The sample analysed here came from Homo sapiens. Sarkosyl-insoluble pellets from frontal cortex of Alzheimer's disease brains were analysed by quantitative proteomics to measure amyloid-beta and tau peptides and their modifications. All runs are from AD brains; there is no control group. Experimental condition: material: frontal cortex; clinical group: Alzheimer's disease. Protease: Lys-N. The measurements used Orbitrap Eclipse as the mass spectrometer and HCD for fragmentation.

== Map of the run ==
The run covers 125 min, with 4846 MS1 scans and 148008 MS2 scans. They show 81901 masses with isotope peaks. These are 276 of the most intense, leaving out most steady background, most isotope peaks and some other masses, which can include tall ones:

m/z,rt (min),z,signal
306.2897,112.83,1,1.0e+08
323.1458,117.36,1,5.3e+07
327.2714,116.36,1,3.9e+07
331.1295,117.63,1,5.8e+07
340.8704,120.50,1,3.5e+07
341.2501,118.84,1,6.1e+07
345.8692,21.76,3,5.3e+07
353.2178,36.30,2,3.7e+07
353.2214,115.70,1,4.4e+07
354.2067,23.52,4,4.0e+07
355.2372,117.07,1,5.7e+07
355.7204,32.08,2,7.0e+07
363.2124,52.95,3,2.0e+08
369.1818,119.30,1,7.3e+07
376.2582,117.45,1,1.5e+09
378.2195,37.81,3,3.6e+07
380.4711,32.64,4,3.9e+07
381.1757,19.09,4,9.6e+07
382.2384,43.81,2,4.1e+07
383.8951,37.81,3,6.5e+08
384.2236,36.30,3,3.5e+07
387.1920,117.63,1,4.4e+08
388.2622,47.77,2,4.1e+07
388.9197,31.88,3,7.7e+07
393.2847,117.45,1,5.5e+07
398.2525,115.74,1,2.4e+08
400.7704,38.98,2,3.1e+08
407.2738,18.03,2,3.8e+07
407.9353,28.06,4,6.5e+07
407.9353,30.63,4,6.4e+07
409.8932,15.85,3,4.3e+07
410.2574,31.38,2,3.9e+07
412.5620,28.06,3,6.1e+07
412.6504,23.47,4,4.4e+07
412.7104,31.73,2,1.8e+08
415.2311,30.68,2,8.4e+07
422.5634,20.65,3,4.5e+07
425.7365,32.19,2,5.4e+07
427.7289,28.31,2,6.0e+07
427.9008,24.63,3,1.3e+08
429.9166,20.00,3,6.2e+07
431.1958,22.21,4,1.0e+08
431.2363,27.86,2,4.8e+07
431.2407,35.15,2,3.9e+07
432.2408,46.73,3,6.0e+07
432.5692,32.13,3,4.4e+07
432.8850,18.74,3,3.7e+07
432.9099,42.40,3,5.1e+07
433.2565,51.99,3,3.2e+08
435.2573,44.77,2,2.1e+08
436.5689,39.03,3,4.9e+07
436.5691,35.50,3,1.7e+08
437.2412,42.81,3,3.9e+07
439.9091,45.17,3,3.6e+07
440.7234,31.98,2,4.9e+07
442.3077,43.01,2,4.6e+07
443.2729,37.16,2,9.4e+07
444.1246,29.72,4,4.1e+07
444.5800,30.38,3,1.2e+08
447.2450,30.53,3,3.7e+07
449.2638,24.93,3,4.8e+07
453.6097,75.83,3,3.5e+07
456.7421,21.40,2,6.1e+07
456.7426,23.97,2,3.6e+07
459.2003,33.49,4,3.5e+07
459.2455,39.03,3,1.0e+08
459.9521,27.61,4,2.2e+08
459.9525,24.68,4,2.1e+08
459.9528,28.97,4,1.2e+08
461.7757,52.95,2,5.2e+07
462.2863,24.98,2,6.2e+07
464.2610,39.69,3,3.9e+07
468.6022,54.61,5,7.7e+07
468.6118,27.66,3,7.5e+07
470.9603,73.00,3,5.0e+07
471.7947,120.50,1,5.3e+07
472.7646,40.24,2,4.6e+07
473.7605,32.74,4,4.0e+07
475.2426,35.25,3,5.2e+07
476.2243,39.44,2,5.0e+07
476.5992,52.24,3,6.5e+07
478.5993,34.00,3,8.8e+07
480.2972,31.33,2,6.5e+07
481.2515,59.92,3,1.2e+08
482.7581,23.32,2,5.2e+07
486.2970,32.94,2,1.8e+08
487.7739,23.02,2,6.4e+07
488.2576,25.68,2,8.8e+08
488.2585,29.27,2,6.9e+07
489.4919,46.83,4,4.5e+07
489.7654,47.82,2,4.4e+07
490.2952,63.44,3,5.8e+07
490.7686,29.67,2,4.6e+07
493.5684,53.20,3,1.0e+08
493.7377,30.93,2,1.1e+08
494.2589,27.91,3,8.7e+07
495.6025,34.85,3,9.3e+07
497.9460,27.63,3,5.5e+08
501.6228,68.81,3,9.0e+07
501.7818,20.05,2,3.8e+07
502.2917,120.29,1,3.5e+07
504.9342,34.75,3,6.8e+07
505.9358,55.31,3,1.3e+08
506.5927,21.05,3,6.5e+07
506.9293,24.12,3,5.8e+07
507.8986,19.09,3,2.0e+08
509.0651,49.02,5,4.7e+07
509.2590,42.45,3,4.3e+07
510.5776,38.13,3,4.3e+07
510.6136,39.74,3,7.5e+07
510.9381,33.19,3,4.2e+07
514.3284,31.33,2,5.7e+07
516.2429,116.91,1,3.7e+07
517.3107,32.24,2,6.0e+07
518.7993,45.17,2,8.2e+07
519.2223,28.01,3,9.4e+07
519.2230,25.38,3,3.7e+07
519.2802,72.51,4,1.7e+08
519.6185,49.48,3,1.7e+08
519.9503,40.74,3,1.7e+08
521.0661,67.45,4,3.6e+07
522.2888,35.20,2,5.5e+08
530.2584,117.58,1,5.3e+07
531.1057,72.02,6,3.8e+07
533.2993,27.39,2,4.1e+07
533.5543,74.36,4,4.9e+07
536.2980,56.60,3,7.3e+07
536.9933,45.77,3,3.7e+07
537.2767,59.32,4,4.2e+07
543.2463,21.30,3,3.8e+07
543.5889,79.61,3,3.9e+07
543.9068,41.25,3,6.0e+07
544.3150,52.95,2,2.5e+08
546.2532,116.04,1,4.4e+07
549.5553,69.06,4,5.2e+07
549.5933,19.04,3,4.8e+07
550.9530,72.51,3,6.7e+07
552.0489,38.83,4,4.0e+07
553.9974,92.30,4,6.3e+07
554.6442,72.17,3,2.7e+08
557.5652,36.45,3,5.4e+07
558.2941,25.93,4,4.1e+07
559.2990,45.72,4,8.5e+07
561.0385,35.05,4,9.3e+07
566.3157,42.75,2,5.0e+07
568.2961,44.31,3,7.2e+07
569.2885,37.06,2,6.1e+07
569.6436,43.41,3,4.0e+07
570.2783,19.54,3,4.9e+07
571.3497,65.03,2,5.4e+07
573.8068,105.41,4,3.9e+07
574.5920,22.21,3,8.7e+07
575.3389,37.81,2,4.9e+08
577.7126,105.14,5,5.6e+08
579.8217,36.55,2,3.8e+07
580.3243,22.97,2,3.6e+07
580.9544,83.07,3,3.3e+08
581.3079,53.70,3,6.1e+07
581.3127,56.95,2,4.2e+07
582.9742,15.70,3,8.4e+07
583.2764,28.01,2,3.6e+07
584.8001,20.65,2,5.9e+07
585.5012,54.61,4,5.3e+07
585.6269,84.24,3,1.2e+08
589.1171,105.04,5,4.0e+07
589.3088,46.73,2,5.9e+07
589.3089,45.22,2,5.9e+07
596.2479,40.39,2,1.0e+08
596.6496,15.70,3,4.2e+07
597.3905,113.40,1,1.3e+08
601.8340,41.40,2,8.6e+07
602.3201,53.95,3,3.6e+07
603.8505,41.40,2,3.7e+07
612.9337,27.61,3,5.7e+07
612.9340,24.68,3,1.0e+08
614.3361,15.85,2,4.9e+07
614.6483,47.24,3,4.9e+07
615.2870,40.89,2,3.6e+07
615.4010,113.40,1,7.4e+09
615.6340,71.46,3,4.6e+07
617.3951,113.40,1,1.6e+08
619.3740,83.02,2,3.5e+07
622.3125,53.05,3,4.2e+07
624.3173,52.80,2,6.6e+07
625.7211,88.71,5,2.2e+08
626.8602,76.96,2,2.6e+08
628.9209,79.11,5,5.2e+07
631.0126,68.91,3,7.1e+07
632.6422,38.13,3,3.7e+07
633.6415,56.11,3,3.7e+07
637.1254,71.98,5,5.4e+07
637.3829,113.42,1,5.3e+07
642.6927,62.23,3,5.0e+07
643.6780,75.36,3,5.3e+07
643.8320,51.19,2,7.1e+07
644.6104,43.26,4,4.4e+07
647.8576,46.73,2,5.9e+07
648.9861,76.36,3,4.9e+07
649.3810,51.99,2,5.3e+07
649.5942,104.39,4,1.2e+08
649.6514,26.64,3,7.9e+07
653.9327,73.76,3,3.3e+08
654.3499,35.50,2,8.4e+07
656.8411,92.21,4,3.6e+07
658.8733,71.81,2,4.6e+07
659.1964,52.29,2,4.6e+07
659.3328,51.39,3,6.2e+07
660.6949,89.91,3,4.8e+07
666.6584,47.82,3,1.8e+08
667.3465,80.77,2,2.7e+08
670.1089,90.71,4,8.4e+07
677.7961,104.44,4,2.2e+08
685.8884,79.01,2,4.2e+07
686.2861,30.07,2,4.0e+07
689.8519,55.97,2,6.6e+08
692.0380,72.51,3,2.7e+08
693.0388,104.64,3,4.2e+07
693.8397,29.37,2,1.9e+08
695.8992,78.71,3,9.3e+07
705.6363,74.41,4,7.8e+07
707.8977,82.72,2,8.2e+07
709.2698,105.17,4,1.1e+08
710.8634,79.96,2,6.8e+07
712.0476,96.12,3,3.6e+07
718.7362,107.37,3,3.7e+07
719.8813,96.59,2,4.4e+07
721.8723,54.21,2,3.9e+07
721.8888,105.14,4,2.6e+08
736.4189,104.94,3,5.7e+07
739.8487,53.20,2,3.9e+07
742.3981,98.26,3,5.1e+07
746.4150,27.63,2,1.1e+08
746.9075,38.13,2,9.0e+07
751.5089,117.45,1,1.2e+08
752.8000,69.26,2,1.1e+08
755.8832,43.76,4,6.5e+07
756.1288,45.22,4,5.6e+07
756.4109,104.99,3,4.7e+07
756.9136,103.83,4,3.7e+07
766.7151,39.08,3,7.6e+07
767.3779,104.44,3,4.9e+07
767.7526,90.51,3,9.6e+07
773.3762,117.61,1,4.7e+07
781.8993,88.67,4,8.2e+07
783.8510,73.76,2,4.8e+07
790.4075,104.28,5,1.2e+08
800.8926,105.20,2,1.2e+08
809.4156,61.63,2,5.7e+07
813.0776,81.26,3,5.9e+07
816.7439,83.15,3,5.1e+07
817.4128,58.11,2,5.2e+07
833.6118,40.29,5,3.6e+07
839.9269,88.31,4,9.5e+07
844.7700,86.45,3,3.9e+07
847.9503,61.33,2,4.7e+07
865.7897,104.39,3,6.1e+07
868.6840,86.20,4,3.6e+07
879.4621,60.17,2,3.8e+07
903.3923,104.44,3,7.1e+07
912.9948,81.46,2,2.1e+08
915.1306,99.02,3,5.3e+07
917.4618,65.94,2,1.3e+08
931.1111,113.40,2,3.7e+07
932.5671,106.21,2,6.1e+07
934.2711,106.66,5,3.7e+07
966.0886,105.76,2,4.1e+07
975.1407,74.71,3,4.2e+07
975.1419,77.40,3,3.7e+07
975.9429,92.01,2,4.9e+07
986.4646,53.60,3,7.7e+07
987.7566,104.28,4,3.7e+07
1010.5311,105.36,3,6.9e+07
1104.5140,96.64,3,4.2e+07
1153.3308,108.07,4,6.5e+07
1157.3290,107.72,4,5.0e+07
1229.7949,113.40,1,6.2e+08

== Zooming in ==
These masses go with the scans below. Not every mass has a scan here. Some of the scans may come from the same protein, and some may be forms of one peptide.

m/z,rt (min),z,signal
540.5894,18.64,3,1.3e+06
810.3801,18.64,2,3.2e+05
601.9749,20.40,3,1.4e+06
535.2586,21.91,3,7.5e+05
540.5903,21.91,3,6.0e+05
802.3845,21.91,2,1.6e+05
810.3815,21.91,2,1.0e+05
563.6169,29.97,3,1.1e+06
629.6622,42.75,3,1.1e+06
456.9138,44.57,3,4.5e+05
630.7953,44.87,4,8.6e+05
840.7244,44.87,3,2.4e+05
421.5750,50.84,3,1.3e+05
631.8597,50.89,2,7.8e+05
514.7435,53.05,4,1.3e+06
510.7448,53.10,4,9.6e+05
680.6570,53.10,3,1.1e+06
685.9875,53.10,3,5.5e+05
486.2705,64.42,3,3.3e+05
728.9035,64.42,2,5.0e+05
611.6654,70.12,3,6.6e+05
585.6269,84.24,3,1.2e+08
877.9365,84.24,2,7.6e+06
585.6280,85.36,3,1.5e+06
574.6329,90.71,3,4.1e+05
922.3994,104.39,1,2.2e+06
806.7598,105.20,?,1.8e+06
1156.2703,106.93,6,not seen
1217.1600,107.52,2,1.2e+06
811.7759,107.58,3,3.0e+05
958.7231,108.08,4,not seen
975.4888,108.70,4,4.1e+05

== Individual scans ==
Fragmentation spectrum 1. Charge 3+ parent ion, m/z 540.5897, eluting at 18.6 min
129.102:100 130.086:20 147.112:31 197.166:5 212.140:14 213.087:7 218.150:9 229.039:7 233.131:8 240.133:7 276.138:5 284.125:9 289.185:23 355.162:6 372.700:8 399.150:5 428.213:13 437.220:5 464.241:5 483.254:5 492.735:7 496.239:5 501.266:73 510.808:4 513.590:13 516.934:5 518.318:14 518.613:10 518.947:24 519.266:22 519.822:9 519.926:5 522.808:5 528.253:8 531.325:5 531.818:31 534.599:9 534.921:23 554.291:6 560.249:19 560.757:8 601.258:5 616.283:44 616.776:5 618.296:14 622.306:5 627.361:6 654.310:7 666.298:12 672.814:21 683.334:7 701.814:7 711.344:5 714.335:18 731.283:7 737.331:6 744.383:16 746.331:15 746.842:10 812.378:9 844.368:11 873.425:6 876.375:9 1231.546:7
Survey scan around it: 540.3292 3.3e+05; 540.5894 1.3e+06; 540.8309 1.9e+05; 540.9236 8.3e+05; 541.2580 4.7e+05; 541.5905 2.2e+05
Fragment matches: 147.112 (y1), 218.150 (y2), 289.185 (y3), 501.266 (y5), 616.283 (y6), 744.383 (y7), 372.700 (y7++), 873.425 (y8), 437.220 (y8++), 1231.546 (y12), 672.814 (y13++), 746.331 (y14++), 276.138 (b2), 618.296 (b6), 876.375 (b8), 560.249 (b10++), 666.298 (b12++), 701.814 (b13++), 737.331 (b14++), 129.102 (y1-H2O), 130.086 (y1-NH3), 483.254 (y5-H2O), 428.213 (y8-H2O++), 492.735 (y9-H2O++), 714.335 (y14-CH4SO++), 212.140 (b2-CH4SO), 554.291 (b6-CH4SO), 601.258 (b6-NH3), 683.334 (b7-CH4SO), 812.378 (b8-CH4SO), 534.921 (p-NH3+++), 213.087 (internal-DP), 284.125 (internal-PDA), 355.162 (internal-PDAA), 399.150 (internal-DPDA)
Putative IDs: {"KM(ox)LGGDEEKDPDAAK": "high"}
From: Complexin-1 (CPLX1, O14810)

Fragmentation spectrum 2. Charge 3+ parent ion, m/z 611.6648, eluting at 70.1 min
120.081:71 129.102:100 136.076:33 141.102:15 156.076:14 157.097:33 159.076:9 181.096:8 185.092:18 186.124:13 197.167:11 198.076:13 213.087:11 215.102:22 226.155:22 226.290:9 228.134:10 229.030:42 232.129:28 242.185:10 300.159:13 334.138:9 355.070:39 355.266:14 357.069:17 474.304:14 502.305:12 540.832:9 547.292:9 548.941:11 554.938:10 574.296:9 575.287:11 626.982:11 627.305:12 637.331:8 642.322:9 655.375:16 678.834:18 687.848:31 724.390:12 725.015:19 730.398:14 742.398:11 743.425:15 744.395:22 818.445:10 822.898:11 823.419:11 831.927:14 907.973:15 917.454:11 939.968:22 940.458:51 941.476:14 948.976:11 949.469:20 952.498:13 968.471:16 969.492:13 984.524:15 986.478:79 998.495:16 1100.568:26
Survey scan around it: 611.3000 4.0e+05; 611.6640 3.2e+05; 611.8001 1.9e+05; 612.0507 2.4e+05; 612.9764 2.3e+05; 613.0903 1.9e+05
Fragment matches: 232.129 (y2), 242.185 (b2), 355.266 (b3), 655.375 (b6), 742.398 (b7), 986.478 (b9), 687.848 (b12++), 744.395 (b13++), 215.102 (y2-NH3), 226.155 (b4-H2O++), 724.390 (b7-H2O), 968.471 (b9-H2O), 678.834 (b12-H2O++), 502.305 (internal-PKYI), 136.076 (imm. Y)
Putative IDs: {"KIINADSEDPKYIINV at M+1": "high"}
From: 26S proteasome regulatory subunit 7 (PSMC2, P35998)

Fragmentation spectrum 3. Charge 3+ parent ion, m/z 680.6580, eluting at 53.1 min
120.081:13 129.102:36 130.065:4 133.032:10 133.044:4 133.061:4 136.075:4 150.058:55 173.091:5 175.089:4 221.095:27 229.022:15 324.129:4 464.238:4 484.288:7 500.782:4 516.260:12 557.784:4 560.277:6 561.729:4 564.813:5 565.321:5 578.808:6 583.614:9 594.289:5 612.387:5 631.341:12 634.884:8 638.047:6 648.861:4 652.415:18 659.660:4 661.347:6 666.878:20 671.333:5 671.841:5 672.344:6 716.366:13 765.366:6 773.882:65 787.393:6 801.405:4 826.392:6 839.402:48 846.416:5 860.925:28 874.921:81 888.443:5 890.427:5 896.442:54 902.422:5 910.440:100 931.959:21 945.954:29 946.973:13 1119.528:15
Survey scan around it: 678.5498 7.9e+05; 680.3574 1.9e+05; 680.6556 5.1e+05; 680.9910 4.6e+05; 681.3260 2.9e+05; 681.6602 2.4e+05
Fragment matches: 150.058 (y1), 221.095 (y2), 716.366 (b12++), 773.882 (b13++), 839.402 (b14++), 874.921 (b15++), 910.440 (b16++), 945.954 (b17++), 765.366 (b13-NH3++), 136.075 (imm. Y)
Putative IDs: {"KARLAEQAERYDDMAAAM": "fairly high"}
From: 14-3-3 protein gamma (YWHAG, P61981)

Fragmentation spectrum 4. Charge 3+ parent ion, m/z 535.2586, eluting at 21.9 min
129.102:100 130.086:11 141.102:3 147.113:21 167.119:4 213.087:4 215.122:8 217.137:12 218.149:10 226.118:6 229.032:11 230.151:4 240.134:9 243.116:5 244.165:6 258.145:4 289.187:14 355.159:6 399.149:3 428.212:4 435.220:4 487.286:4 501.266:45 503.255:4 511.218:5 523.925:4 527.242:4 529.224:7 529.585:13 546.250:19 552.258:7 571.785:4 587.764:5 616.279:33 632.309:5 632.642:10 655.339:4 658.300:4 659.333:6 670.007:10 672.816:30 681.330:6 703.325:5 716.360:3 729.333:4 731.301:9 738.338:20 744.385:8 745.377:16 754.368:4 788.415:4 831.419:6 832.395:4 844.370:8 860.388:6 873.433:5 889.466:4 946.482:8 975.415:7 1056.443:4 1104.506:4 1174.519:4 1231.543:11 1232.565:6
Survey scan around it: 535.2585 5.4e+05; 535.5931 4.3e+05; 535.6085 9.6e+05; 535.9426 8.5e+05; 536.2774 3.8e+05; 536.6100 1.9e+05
Relative to scan 1, this peptide measures about 15.99 Da lighter. Shared peaks include that scan's y1, y2, y3, y5, y7, y8, y12 and y13++. Moved by the same mass, divided by the ion's charge: scan 1's b8 to 860.388, b10++ to 552.258, b12++ to 658.300, b14++ to 729.333, y14++ to 738.338.
Fragment matches: 147.113 (y1), 218.149 (y2), 289.187 (y3), 501.266 (y5), 744.385 (y7), 873.433 (y8), 1174.519 (y11), 587.764 (y11++), 1231.543 (y12), 616.279 (y12++), 672.816 (y13++), 738.338 (y14++), 860.388 (b8), 552.258 (b10++), 658.300 (b12++), 729.333 (b14++), 129.102 (y1-H2O), 130.086 (y1-NH3), 428.212 (y8-H2O++), 243.116 (b2-NH3), 529.585 (p-NH3+++), 213.087 (internal-DP), 230.151 (internal-EK-CO), 240.134 (internal-EK-H2O), 258.145 (internal-EK), 355.159 (internal-PDAA), 399.149 (internal-DPDA)
Putative IDs: {"KMLGGDEEKDPDAAK": "high"}
From: Complexin-1 (CPLX1, O14810)
Further peaks fit a co-eluting peptide: KDSSQLGTDATKEKP (3+), giving 244.165 (y2), 546.250 (b5), 659.333 (b6), 716.360 (b7), 788.415 (y7), 889.466 (y8), 946.482 (y9)

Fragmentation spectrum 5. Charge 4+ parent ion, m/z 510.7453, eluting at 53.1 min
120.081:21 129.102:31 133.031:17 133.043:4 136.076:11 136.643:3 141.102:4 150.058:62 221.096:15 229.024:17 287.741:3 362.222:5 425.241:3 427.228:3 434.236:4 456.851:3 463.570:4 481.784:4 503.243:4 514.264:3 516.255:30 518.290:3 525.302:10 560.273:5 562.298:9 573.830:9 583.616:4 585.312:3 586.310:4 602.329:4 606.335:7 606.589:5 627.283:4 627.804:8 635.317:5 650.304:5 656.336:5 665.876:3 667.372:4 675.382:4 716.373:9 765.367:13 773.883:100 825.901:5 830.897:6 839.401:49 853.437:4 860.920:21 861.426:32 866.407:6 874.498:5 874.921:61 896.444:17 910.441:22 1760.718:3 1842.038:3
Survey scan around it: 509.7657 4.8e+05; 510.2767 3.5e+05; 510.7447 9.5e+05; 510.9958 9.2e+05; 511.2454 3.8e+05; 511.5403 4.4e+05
Same neutral mass as scan 3, at another charge and at about the same time. Recurring here: that scan's b12++, b13++, b14++, b15++, b16++, y1 and y2.
Fragment matches: 150.058 (y1), 221.096 (y2), 716.373 (b12++), 773.883 (b13++), 516.255 (b13+++), 839.401 (b14++), 874.921 (b15++), 583.616 (b15+++), 910.441 (b16++), 765.367 (b13-NH3++), 830.897 (b14-NH3++), 866.407 (b15-NH3++), 136.076 (imm. Y)
Putative IDs: {"KARLAEQAERYDDMAAAM": "fairly high"}
From: 14-3-3 protein gamma (YWHAG, P61981)

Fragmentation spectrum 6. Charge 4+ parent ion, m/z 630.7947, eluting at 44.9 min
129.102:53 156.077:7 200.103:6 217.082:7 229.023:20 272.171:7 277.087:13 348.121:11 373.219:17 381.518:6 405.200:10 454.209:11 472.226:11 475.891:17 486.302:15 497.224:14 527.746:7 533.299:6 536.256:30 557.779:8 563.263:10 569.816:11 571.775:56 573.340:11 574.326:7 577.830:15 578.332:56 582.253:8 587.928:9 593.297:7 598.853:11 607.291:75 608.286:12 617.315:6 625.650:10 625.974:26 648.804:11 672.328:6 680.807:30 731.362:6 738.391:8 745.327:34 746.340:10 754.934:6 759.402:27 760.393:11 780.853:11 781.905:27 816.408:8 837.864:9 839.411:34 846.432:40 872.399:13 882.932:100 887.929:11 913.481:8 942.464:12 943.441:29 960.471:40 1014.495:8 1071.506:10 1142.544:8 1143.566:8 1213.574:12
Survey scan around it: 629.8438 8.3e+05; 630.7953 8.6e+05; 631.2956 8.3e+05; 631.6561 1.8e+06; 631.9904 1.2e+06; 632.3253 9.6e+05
Fragment matches: 272.171 (y2), 373.219 (y3), 486.302 (y4), 573.340 (y5), 759.402 (y7), 846.432 (y8), 960.471 (y9), 672.328 (b5), 872.399 (b7), 943.441 (b8), 472.226 (b8++), 1071.506 (b9), 536.256 (b9++), 1142.544 (b10), 571.775 (b10++), 381.518 (b10+++), 1213.574 (b11), 607.291 (b11++), 405.200 (b11+++), 680.807 (b12++), 454.209 (b12+++), 745.327 (b13++), 497.224 (b13+++), 780.853 (b14++), 837.864 (b15++), 587.928 (b16+++), 942.464 (y9-H2O), 1014.495 (y10-NH3), 527.746 (b9-NH3++), 563.263 (b10-NH3++), 200.103 (internal-AQ), 217.082 (internal-SE), 277.087 (internal-M(ox)E), 348.121 (internal-AM(ox)E)
Putative IDs: {"KEEREAEAQAAM(ox)EANSEGSLTRP": "high"}
From: Complexin-1 (CPLX1, O14810)

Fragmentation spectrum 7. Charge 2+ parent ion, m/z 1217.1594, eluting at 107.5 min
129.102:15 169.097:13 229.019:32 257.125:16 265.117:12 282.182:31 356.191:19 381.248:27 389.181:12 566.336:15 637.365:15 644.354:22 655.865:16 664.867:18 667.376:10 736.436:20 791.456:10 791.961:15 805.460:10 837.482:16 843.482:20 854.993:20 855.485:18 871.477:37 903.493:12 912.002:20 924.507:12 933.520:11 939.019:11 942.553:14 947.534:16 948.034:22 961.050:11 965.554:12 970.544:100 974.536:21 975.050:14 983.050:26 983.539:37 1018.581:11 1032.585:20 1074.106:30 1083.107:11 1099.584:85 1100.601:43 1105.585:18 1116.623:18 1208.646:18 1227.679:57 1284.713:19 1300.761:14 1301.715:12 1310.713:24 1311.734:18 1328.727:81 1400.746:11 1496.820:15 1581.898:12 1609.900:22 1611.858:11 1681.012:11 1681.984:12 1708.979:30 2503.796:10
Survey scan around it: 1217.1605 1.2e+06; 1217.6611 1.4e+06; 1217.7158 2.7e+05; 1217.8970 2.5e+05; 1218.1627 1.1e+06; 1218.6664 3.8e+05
Fragment matches: 1105.585 (y11), 389.181 (b3), 644.354 (b5), 871.477 (b7), 970.544 (b8), 1099.584 (b9), 1227.679 (b10), 1328.727 (b11), 664.867 (b11++), 1496.820 (b13), 1609.900 (b14), 805.460 (b14++), 1708.979 (b15), 854.993 (b15++), 912.002 (b16++), 947.534 (b17++), 983.050 (b18++), 1032.585 (b19++), 1083.107 (b20++), 1310.713 (b11-H2O), 655.865 (b11-H2O++), 903.493 (b16-NH3++), 939.019 (b17-NH3++), 974.536 (b18-NH3++), 1074.106 (b20-H2O++), 843.482 (a7), 942.553 (a8), 1208.646 (p-NH3++), 169.097 (internal-PA), 257.125 (internal-NAA), 265.117 (internal-TY), 282.182 (internal-PAL), 356.191 (internal-VNAA), 381.248 (internal-PALV), 948.034 (b17++ 13C)
Putative IDs: {"(ac)-AQFVRNLVEKTPALVNAAVTYS": "high"}
From: ATP synthase F(0) complex subunit g, mitochondrial (ATP5MG, O75964)

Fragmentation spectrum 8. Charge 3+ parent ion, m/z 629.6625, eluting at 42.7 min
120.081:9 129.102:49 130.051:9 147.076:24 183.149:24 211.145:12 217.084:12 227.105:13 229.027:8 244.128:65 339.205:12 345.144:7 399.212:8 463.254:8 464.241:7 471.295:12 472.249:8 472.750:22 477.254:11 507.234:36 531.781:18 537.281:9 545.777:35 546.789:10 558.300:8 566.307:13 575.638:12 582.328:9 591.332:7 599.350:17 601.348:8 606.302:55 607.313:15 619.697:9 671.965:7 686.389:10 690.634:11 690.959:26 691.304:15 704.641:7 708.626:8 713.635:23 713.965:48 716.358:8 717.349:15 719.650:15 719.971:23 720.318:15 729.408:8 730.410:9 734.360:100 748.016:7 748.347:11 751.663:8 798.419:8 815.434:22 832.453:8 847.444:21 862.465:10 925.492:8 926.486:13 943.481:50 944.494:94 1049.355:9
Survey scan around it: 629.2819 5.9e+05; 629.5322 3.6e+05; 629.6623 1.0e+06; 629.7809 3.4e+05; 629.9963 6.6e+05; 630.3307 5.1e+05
Fragment matches: 507.234 (y4), 606.302 (y5), 734.360 (y6), 847.444 (y7), 944.494 (y8), 472.750 (y8++), 471.295 (b4), 599.350 (b5), 686.389 (b6), 815.434 (b7), 943.481 (b8), 472.249 (b8++), 716.358 (y6-H2O), 926.486 (y8-H2O), 464.241 (y8-NH3++), 120.081 (b2-H2O++), 582.328 (b5-NH3), 399.212 (b7-H2O++), 183.149 (internal-PL-CO), 211.145 (internal-PL), 217.084 (internal-SE)
Putative IDs: {"KQTLQSEQPLQVARC(cam)T": "high"}
From: 26S proteasome regulatory subunit 7 (PSMC2, P35998)

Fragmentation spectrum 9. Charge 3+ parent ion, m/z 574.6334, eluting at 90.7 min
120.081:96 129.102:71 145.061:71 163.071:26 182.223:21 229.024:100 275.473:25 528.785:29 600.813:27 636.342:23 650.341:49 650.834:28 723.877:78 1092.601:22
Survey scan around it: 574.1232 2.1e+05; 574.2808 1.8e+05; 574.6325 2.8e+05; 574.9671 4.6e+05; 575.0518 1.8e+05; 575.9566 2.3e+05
Fragment matches: 163.071 (y2), 600.813 (b11++), 650.341 (b12++), 723.877 (b13++), 145.061 (y2-H2O), 120.081 (imm. F)
Putative IDs: {"KDPLDAFARGEVFIGS": "fairly high"}
From: Arf-GAP with dual PH domain-containing protein 1 (ADAP1, O75689)

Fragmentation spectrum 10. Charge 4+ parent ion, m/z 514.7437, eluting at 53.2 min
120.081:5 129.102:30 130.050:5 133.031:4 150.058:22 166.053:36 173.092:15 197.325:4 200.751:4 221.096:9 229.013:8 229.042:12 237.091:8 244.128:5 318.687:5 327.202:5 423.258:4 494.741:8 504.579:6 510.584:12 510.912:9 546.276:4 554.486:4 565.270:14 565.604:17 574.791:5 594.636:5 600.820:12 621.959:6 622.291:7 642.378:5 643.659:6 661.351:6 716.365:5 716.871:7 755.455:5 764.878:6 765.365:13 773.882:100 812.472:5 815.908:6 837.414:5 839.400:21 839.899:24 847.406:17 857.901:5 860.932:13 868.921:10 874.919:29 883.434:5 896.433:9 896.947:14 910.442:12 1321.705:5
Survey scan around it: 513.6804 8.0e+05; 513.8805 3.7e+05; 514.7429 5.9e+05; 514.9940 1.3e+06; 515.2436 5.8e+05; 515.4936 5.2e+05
Compared with scan 3, the neutral mass is about 15.99 Da heavier. The peaks in common include that scan's b12++, b13++, b14++, b15++ and b16++. Shifted by that mass: that scan's y1 to 166.053, y2 to 237.091.
Fragment matches: 166.053 (y1), 237.091 (y2), 716.365 (b12++), 773.882 (b13++), 839.400 (b14++), 874.919 (b15++), 910.442 (b16++), 173.092 (y2-CH4SO), 244.128 (y3-CH4SO), 764.878 (b13-H2O++), 765.365 (b13-NH3++), 716.871 (b12++ 13C), 839.899 (b14++ 13C)
Putative IDs: {"KARLAEQAERYDDMAAAM(ox)": "fairly high"}
From: 14-3-3 protein gamma (YWHAG, P61981)

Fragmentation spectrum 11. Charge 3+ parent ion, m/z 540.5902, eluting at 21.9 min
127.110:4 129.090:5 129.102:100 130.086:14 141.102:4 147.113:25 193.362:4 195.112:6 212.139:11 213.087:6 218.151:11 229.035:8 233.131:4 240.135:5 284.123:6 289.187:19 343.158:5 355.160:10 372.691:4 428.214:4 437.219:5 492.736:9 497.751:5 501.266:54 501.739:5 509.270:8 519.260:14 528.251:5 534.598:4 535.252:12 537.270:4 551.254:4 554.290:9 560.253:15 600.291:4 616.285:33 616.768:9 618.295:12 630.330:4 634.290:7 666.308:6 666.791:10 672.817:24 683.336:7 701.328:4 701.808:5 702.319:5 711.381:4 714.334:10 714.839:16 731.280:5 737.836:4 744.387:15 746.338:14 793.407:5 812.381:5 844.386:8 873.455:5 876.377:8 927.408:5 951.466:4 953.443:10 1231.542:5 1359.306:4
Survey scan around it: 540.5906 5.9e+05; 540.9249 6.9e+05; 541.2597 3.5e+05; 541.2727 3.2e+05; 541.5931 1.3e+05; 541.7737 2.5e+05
The same precursor as scan 1, but 3 min later. Recurring here: scan 1's y3, y5, y6, y7, y8++, y12, y13++ and y14++.
Fragment matches: 147.113 (y1), 218.151 (y2), 289.187 (y3), 501.266 (y5), 616.285 (y6), 744.387 (y7), 437.219 (y8++), 501.739 (y9++), 1231.542 (y12), 672.817 (y13++), 746.338 (y14++), 195.112 (b3++), 618.295 (b6), 876.377 (b8), 560.253 (b10++), 701.808 (b13++), 129.102 (y1-H2O), 130.086 (y1-NH3), 428.214 (y8-H2O++), 492.736 (y9-H2O++), 714.334 (y14-CH4SO++), 212.139 (b2-CH4SO), 554.290 (b6-CH4SO), 683.336 (b7-CH4SO), 812.381 (b8-CH4SO), 551.254 (b10-H2O++), 519.260 (p-CH4SO+++), 213.087 (internal-DP), 284.123 (internal-PDA), 343.158 (internal-LGGD), 355.160 (internal-PDAA), 714.839 (y14-CH4SO++ 13C)
Putative IDs: {"KM(ox)LGGDEEKDPDAAK": "high"}
From: Complexin-1 (CPLX1, O14810)

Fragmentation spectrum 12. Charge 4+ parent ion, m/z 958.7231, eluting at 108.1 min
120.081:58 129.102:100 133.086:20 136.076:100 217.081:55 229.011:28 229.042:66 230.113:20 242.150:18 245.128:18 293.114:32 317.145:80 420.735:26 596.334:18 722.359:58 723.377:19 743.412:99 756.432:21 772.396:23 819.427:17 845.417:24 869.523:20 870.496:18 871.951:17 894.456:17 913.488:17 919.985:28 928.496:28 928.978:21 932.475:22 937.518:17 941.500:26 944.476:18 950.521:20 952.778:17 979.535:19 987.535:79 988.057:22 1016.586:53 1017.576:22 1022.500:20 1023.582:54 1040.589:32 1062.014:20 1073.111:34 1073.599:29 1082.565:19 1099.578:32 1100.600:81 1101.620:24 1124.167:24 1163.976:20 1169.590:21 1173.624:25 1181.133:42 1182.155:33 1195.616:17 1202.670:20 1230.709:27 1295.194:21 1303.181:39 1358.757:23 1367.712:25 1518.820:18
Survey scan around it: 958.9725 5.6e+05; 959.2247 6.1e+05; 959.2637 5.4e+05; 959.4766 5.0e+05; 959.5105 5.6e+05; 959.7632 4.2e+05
Fragment matches: 870.496 (b7), 1040.589 (b9), 722.359 (b12++), 871.951 (b15++), 928.496 (b16++), 1099.578 (b19++), 217.081 (y2-H2O), 1023.582 (b9-NH3), 819.427 (b14-H2O++), 919.985 (b16-NH3++), 136.076 (imm. Y)
Putative IDs: {"KIEKELEAVC(cam)QDVLSLLDNYLIKNC(cam)SETQYES": "low"}
From: 14-3-3 protein gamma (YWHAG, P61981), if the peptide is right

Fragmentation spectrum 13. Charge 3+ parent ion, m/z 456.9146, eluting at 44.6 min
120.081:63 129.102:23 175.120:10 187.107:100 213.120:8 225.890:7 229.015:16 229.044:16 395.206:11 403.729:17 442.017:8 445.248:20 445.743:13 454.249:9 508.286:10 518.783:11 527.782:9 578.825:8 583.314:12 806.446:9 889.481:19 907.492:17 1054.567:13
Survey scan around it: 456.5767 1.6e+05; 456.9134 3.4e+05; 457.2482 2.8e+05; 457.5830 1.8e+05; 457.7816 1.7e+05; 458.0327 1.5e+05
Fragment matches: 187.107 (y2), 508.286 (b4), 806.446 (b7), 403.729 (b7++), 907.492 (b8), 454.249 (b8++), 1054.567 (b9), 527.782 (b9++), 889.481 (b8-H2O), 445.248 (b8-H2O++), 445.743 (b8-NH3++), 518.783 (b9-H2O++), 583.314 (b10-NH3++), 120.081 (imm. F)
Putative IDs: {"KIEHLNATFQPA": "fairly high"}
From: Arf-GAP with dual PH domain-containing protein 1 (ADAP1, O75689)

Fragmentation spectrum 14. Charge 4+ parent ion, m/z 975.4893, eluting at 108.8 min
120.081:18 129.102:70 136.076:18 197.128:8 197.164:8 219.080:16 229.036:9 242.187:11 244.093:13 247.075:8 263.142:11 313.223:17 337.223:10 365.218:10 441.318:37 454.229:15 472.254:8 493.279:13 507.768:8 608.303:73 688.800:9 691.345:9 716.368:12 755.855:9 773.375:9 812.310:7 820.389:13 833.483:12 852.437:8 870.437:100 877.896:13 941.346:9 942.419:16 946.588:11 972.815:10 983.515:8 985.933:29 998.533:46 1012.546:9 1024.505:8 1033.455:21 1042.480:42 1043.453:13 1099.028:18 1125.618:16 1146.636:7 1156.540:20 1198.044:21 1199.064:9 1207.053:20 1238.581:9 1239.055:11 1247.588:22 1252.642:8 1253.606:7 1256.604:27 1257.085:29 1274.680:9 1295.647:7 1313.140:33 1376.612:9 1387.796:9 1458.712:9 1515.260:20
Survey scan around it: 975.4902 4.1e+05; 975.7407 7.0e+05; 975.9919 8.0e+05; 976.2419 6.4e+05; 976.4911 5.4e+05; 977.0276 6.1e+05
Fragment matches: 263.142 (y2), 716.368 (y6), 773.375 (y7), 870.437 (y8), 983.515 (y9), 1274.680 (y11), 129.102 (b2++), 441.318 (b4), 1024.505 (b10), 1252.642 (b12), 691.345 (b13++), 755.855 (b14++), 820.389 (b15++), 877.896 (b16++), 942.419 (b17++), 985.933 (b18++), 1042.480 (b19++), 1099.028 (b20++), 1156.540 (b21++), 1207.053 (b22++), 1256.604 (b23++), 1313.140 (b24++), 1458.712 (b26++), 972.815 (b26+++), 1515.260 (b27++), 852.437 (y8-H2O), 1033.455 (b19-H2O++), 1198.044 (b22-H2O++), 1247.588 (b23-H2O++), 219.080 (internal-DM-CO), 242.187 (internal-IK), 244.093 (internal-QD), 247.075 (internal-DM), 313.223 (internal-KAI), 365.218 (internal-IPPG), 454.229 (internal-PLQD), 493.279 (internal-PGPLQ), 608.303 (internal-PGPLQD), 136.076 (imm. Y)
Putative IDs: {"KKAIPPGC(cam)GDEVEEEDESILDTVIKYLPGPLQDML": "high"}
From: Complexin-1 (CPLX1, O14810)

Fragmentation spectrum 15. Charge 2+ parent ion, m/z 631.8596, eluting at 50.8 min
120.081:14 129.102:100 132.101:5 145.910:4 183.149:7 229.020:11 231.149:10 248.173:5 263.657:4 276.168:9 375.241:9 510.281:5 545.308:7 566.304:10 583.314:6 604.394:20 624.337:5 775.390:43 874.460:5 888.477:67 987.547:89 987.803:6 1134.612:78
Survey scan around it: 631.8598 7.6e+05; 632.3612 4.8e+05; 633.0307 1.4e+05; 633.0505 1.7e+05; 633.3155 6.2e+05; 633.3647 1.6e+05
Fragment matches: 132.101 (y1), 545.308 (y5), 775.390 (y7), 888.477 (y8), 987.547 (y9), 1134.612 (y10), 276.168 (b2), 375.241 (b3), 566.304 (b10++), 248.173 (a2), 120.081 (imm. F)
Putative IDs: {"KFVLTEREGAL": "high"}
From: Arf-GAP with dual PH domain-containing protein 1 (ADAP1, O75689)

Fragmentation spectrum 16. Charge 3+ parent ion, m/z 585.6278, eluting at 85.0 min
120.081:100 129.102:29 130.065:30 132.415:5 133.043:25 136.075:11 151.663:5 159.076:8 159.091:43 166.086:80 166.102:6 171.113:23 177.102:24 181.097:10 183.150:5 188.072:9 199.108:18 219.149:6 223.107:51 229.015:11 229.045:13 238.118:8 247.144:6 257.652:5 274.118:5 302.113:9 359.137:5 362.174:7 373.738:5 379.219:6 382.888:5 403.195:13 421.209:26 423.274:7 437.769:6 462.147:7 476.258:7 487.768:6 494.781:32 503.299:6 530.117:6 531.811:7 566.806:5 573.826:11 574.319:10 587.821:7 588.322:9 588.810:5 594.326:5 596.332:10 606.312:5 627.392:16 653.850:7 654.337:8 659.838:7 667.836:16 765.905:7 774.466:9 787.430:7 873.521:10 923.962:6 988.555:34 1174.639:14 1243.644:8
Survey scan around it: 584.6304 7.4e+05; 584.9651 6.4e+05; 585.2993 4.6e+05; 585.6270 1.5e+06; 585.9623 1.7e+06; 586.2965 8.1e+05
Fragment matches: 166.086 (y1), 223.107 (y2), 421.209 (y4), 627.392 (b5), 774.466 (b6), 873.521 (b7), 988.555 (b8), 494.781 (b8++), 1174.639 (b9), 587.821 (b9++), 667.836 (b10++), 403.195 (y4-H2O), 379.219 (b6-NH3++), 159.076 (internal-TG), 171.113 (internal-PT-CO), 181.097 (internal-PT-H2O), 199.108 (internal-PT), 219.149 (internal-FV-CO), 247.144 (internal-FV), 274.118 (internal-DW-CO), 302.113 (internal-DW), 359.137 (internal-C(cam)PT), 462.147 (internal-DWC(cam)), 120.081 (imm. F), 133.043 (imm. C(cam)), 159.091 (imm. W), 588.322 (b9++ 13C)
Putative IDs: {"KRTIQFVDWC(cam)PTGF": "high"}
From: Tubulin alpha-1A chain (TUBA1A, Q71U36) (or a close relative)

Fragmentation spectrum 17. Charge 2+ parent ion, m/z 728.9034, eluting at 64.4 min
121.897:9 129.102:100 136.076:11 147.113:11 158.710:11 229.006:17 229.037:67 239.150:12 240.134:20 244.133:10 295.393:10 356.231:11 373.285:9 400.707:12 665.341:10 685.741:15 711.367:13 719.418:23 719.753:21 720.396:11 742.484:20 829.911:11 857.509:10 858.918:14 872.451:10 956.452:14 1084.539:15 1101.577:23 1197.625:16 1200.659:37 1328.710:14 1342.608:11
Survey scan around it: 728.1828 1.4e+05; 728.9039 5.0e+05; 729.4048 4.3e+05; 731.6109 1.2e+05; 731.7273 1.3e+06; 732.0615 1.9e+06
Fragment matches: 147.113 (y1), 373.285 (y3), 742.484 (y6), 857.509 (y7), 1101.577 (y9), 1200.659 (y10), 1328.710 (y11), 356.231 (b3), 956.452 (b8), 1084.539 (b9), 1197.625 (b10), 129.102 (y1-H2O), 239.150 (b2-H2O), 240.134 (b2-NH3), 720.396 (p-NH3++)
Putative IDs: {"KQVEDDIQQLLK": "high"}
From: 26S proteasome regulatory subunit 7 (PSMC2, P35998)

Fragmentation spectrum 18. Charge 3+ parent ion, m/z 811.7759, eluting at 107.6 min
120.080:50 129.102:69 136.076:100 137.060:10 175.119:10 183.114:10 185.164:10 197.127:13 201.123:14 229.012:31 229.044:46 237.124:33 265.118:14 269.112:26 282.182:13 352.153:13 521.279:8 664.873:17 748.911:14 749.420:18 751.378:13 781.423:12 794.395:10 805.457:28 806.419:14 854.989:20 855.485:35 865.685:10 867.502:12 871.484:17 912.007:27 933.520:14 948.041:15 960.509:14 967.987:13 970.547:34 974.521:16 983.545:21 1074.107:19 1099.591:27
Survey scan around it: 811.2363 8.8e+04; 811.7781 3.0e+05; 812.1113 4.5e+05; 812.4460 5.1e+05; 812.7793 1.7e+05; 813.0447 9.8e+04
Same neutral mass as scan 7, at another charge and at about the same time. Shared peaks include scan 7's b7, b8, b9, b11++, b14++, b15++ and b16++.
Fragment matches: 269.112 (y2), 871.484 (b7), 970.547 (b8), 1099.591 (b9), 664.873 (b11++), 748.911 (b13++), 805.457 (b14++), 854.989 (b15++), 912.007 (b16++), 352.153 (y3-H2O), 806.419 (y8-H2O), 974.521 (b18-NH3++), 1074.107 (b20-H2O++), 183.114 (internal-VT-H2O), 201.123 (internal-VT), 237.124 (internal-TY-CO), 265.118 (internal-TY), 282.182 (internal-PAL), 120.080 (imm. F), 136.076 (imm. Y), 749.420 (b13++ 13C), 855.485 (b15++ 13C)
Putative IDs: {"(ac)-AQFVRNLVEKTPALVNAAVTYS": "fairly high"}
From: ATP synthase F(0) complex subunit g, mitochondrial (ATP5MG, O75964)

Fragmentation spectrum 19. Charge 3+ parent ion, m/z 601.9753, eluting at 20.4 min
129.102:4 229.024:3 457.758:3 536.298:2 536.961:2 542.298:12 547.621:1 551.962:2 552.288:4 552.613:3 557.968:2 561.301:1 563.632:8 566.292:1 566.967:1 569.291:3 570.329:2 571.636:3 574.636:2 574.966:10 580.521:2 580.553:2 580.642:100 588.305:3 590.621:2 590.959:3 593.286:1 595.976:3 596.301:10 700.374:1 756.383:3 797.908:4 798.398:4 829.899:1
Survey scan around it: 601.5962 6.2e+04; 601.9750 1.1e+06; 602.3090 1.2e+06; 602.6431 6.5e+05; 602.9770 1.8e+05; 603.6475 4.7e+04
Fragment matches: 588.305 (y5), 457.758 (y8++), 700.374 (y12++), 756.383 (y13-NH3++), 829.899 (y14-NH3++), 580.642 (p-CH4SO+++), 595.976 (p-H2O+++), 596.301 (p-NH3+++)
Putative IDs: {"KM(ox)EAEREAVRQGIRD": "low"}
From: Complexin-1 (CPLX1, O14810), if the peptide is right

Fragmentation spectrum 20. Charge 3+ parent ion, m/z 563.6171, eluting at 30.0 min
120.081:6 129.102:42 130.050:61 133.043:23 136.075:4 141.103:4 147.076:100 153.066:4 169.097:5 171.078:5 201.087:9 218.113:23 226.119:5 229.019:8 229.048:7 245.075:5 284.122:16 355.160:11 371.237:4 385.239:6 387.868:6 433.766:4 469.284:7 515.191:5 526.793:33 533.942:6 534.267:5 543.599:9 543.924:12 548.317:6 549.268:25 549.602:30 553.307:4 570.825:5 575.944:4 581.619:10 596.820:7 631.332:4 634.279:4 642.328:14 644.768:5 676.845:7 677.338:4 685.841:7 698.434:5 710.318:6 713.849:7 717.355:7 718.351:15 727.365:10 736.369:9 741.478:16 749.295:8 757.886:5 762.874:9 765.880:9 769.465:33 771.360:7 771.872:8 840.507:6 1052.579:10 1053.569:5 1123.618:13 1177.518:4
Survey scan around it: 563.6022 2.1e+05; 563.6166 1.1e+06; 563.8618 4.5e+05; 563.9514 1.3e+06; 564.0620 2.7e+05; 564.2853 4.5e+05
Fragment matches: 147.076 (y1), 218.113 (y2), 698.434 (b7), 769.465 (b8), 385.239 (b8++), 433.766 (b9++), 469.284 (b10++), 1052.579 (b11), 526.793 (b11++), 1123.618 (b12), 642.328 (b13++), 685.841 (b14++), 736.369 (b15++), 130.050 (y1-NH3), 201.087 (y2-NH3), 771.872 (y16-H2O++), 553.307 (b12-H2O++), 676.845 (b14-H2O++), 677.338 (b14-NH3++), 727.365 (b15-H2O++), 762.874 (b16-H2O++), 141.103 (internal-AP-CO), 169.097 (internal-AP), 226.119 (internal-GAP), 284.122 (internal-PAD), 355.160 (internal-APAD), 515.191 (internal-PADAC(cam)), 133.043 (imm. C(cam))
Putative IDs: {"KRVGLSGAPADAC(cam)STAQ": "high"}
From: N-acylneuraminate cytidylyltransferase (CMAS, Q8NFW8)

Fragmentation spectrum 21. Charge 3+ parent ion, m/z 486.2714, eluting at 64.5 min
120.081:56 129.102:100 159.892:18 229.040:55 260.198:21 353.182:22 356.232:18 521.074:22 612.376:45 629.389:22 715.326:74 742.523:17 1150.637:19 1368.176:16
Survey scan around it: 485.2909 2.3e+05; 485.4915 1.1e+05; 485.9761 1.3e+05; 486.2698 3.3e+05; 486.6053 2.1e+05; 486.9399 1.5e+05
Fragment matches: 260.198 (y2), 629.389 (y5), 356.232 (b3), 715.326 (b6), 129.102 (y1-H2O), 612.376 (y5-NH3), 120.081 (b2-H2O++)
Putative IDs: {"KQVEDDIQQLLK": "fairly high"}
From: 26S proteasome regulatory subunit 7 (PSMC2, P35998)

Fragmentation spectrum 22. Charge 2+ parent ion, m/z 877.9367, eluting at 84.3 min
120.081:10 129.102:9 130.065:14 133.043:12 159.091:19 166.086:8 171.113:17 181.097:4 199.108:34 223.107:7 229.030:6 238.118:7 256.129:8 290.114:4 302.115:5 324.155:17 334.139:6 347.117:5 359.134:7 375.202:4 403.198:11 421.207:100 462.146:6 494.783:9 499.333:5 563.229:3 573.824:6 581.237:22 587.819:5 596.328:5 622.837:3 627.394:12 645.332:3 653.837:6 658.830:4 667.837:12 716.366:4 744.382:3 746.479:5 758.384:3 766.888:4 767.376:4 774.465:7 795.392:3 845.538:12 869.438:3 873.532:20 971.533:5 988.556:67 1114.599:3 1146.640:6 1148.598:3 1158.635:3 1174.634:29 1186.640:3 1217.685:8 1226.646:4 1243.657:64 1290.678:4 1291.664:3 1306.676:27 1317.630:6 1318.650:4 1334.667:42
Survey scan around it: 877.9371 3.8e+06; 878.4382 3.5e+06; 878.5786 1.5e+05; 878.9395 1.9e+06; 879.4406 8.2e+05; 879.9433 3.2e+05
The same neutral mass as scan 16, at another charge. Recurring here: scan 16's b8, b8++, b9, b9++, b10++, y1, y2 and y4.
Fragment matches: 166.086 (y1), 223.107 (y2), 324.155 (y3), 421.207 (y4), 581.237 (y5), 499.333 (b4), 627.394 (b5), 774.465 (b6), 873.532 (b7), 988.556 (b8), 494.783 (b8++), 1174.634 (b9), 587.819 (b9++), 1334.667 (b10), 667.837 (b10++), 716.366 (b11++), 766.888 (b12++), 795.392 (b13++), 403.198 (y4-H2O), 563.229 (y5-H2O), 971.533 (b8-NH3), 1317.630 (b10-NH3), 658.830 (b10-H2O++), 845.538 (a7), 1146.640 (a9), 1306.676 (a10), 171.113 (internal-PT-CO), 181.097 (internal-PT-H2O), 199.108 (internal-PT), 238.118 (internal-PTG-H2O), 256.129 (internal-PTG), 302.115 (internal-DW), 347.117 (internal-WC(cam)), 375.202 (internal-QFV), 462.146 (internal-DWC(cam)), 120.081 (imm. F), 133.043 (imm. C(cam)), 159.091 (imm. W)
Putative IDs: {"KRTIQFVDWC(cam)PTGF": "high"}
From: Tubulin alpha-1A chain (TUBA1A, Q71U36) (or a close relative)

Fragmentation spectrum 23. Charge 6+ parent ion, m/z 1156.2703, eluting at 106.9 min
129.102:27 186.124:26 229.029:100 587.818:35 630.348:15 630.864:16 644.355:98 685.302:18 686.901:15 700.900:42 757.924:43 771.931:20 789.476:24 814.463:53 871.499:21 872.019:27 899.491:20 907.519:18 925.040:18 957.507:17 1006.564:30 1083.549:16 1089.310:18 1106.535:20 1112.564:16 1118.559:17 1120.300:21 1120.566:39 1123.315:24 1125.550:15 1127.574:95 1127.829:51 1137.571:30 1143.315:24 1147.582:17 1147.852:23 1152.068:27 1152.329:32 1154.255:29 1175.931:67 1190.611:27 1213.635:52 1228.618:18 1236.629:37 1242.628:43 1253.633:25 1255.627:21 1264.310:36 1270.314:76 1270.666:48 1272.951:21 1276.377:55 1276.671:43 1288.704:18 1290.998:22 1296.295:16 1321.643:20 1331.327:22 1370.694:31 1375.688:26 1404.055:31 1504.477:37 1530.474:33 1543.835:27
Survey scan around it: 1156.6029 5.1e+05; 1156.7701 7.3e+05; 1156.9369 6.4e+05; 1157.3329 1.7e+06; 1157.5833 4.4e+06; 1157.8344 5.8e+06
Fragment matches: no assignments
Putative IDs: unassigned

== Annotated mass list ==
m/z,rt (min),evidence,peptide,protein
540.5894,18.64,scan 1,KM(ox)LGGDEEKDPDAAK,CPLX1
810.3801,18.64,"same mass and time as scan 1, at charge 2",KM(ox)LGGDEEKDPDAAK,CPLX1
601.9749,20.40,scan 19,KM(ox)EAEREAVRQGIRD (uncertain),"CPLX1, if the peptide is right"
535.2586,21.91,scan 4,KMLGGDEEKDPDAAK,CPLX1
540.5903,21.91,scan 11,KM(ox)LGGDEEKDPDAAK,CPLX1
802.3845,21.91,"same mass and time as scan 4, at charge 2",KMLGGDEEKDPDAAK,CPLX1
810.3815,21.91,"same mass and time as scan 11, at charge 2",KM(ox)LGGDEEKDPDAAK,CPLX1
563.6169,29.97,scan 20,KRVGLSGAPADAC(cam)STAQ,CMAS
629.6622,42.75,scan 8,KQTLQSEQPLQVARC(cam)T,PSMC2
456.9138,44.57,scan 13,KIEHLNATFQPA,ADAP1
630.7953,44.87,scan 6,KEEREAEAQAAM(ox)EANSEGSLTRP,CPLX1
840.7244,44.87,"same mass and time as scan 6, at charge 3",KEEREAEAQAAM(ox)EANSEGSLTRP,CPLX1
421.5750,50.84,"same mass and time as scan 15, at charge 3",KFVLTEREGAL,ADAP1
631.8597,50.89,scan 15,KFVLTEREGAL,ADAP1
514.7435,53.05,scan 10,KARLAEQAERYDDMAAAM(ox),YWHAG
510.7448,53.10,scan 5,KARLAEQAERYDDMAAAM,YWHAG
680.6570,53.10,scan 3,KARLAEQAERYDDMAAAM,YWHAG
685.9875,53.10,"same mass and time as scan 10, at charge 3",KARLAEQAERYDDMAAAM(ox),YWHAG
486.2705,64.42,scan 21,KQVEDDIQQLLK,PSMC2
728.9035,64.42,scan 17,KQVEDDIQQLLK,PSMC2
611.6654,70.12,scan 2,KIINADSEDPKYIINV at M+1,PSMC2
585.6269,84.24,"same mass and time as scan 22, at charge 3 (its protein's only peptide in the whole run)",KRTIQFVDWC(cam)PTGF,TUBA1A (or a close relative) (rests on one peptide)
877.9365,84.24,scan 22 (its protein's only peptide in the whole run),KRTIQFVDWC(cam)PTGF,TUBA1A (or a close relative) (rests on one peptide)
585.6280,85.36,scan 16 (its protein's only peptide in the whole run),KRTIQFVDWC(cam)PTGF,TUBA1A (or a close relative) (rests on one peptide)
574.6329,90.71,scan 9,KDPLDAFARGEVFIGS,ADAP1
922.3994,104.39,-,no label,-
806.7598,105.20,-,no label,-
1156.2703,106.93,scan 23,no label,-
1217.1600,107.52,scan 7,(ac)-AQFVRNLVEKTPALVNAAVTYS,ATP5MG
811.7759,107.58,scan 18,(ac)-AQFVRNLVEKTPALVNAAVTYS,ATP5MG
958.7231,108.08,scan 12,KIEKELEAVC(cam)QDVLSLLDNYLIKNC(cam)SETQYES (uncertain),"YWHAG, if the peptide is right"
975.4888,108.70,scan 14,KKAIPPGC(cam)GDEVEEEDESILDTVIKYLPGPLQDML,CPLX1

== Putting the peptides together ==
- Scans 1, 4, 6, 11 and 14: 3 peptides of Complexin-1 (CPLX1, O14810). These scans cover residues 18-32 and 75-132 of its 134 residues. Scan 19 may belong here too.
- Scans 2, 8, 17 and 21: 3 peptides of 26S proteasome regulatory subunit 7 (PSMC2, P35998). These scans cover residues 46-57 and 84-115 of its 433 residues.
- Scans 9, 13 and 15: 3 peptides of Arf-GAP with dual PH domain-containing protein 1 (ADAP1, O75689). These scans cover residues 150-160, 176-187 and 286-301 of its 374 residues.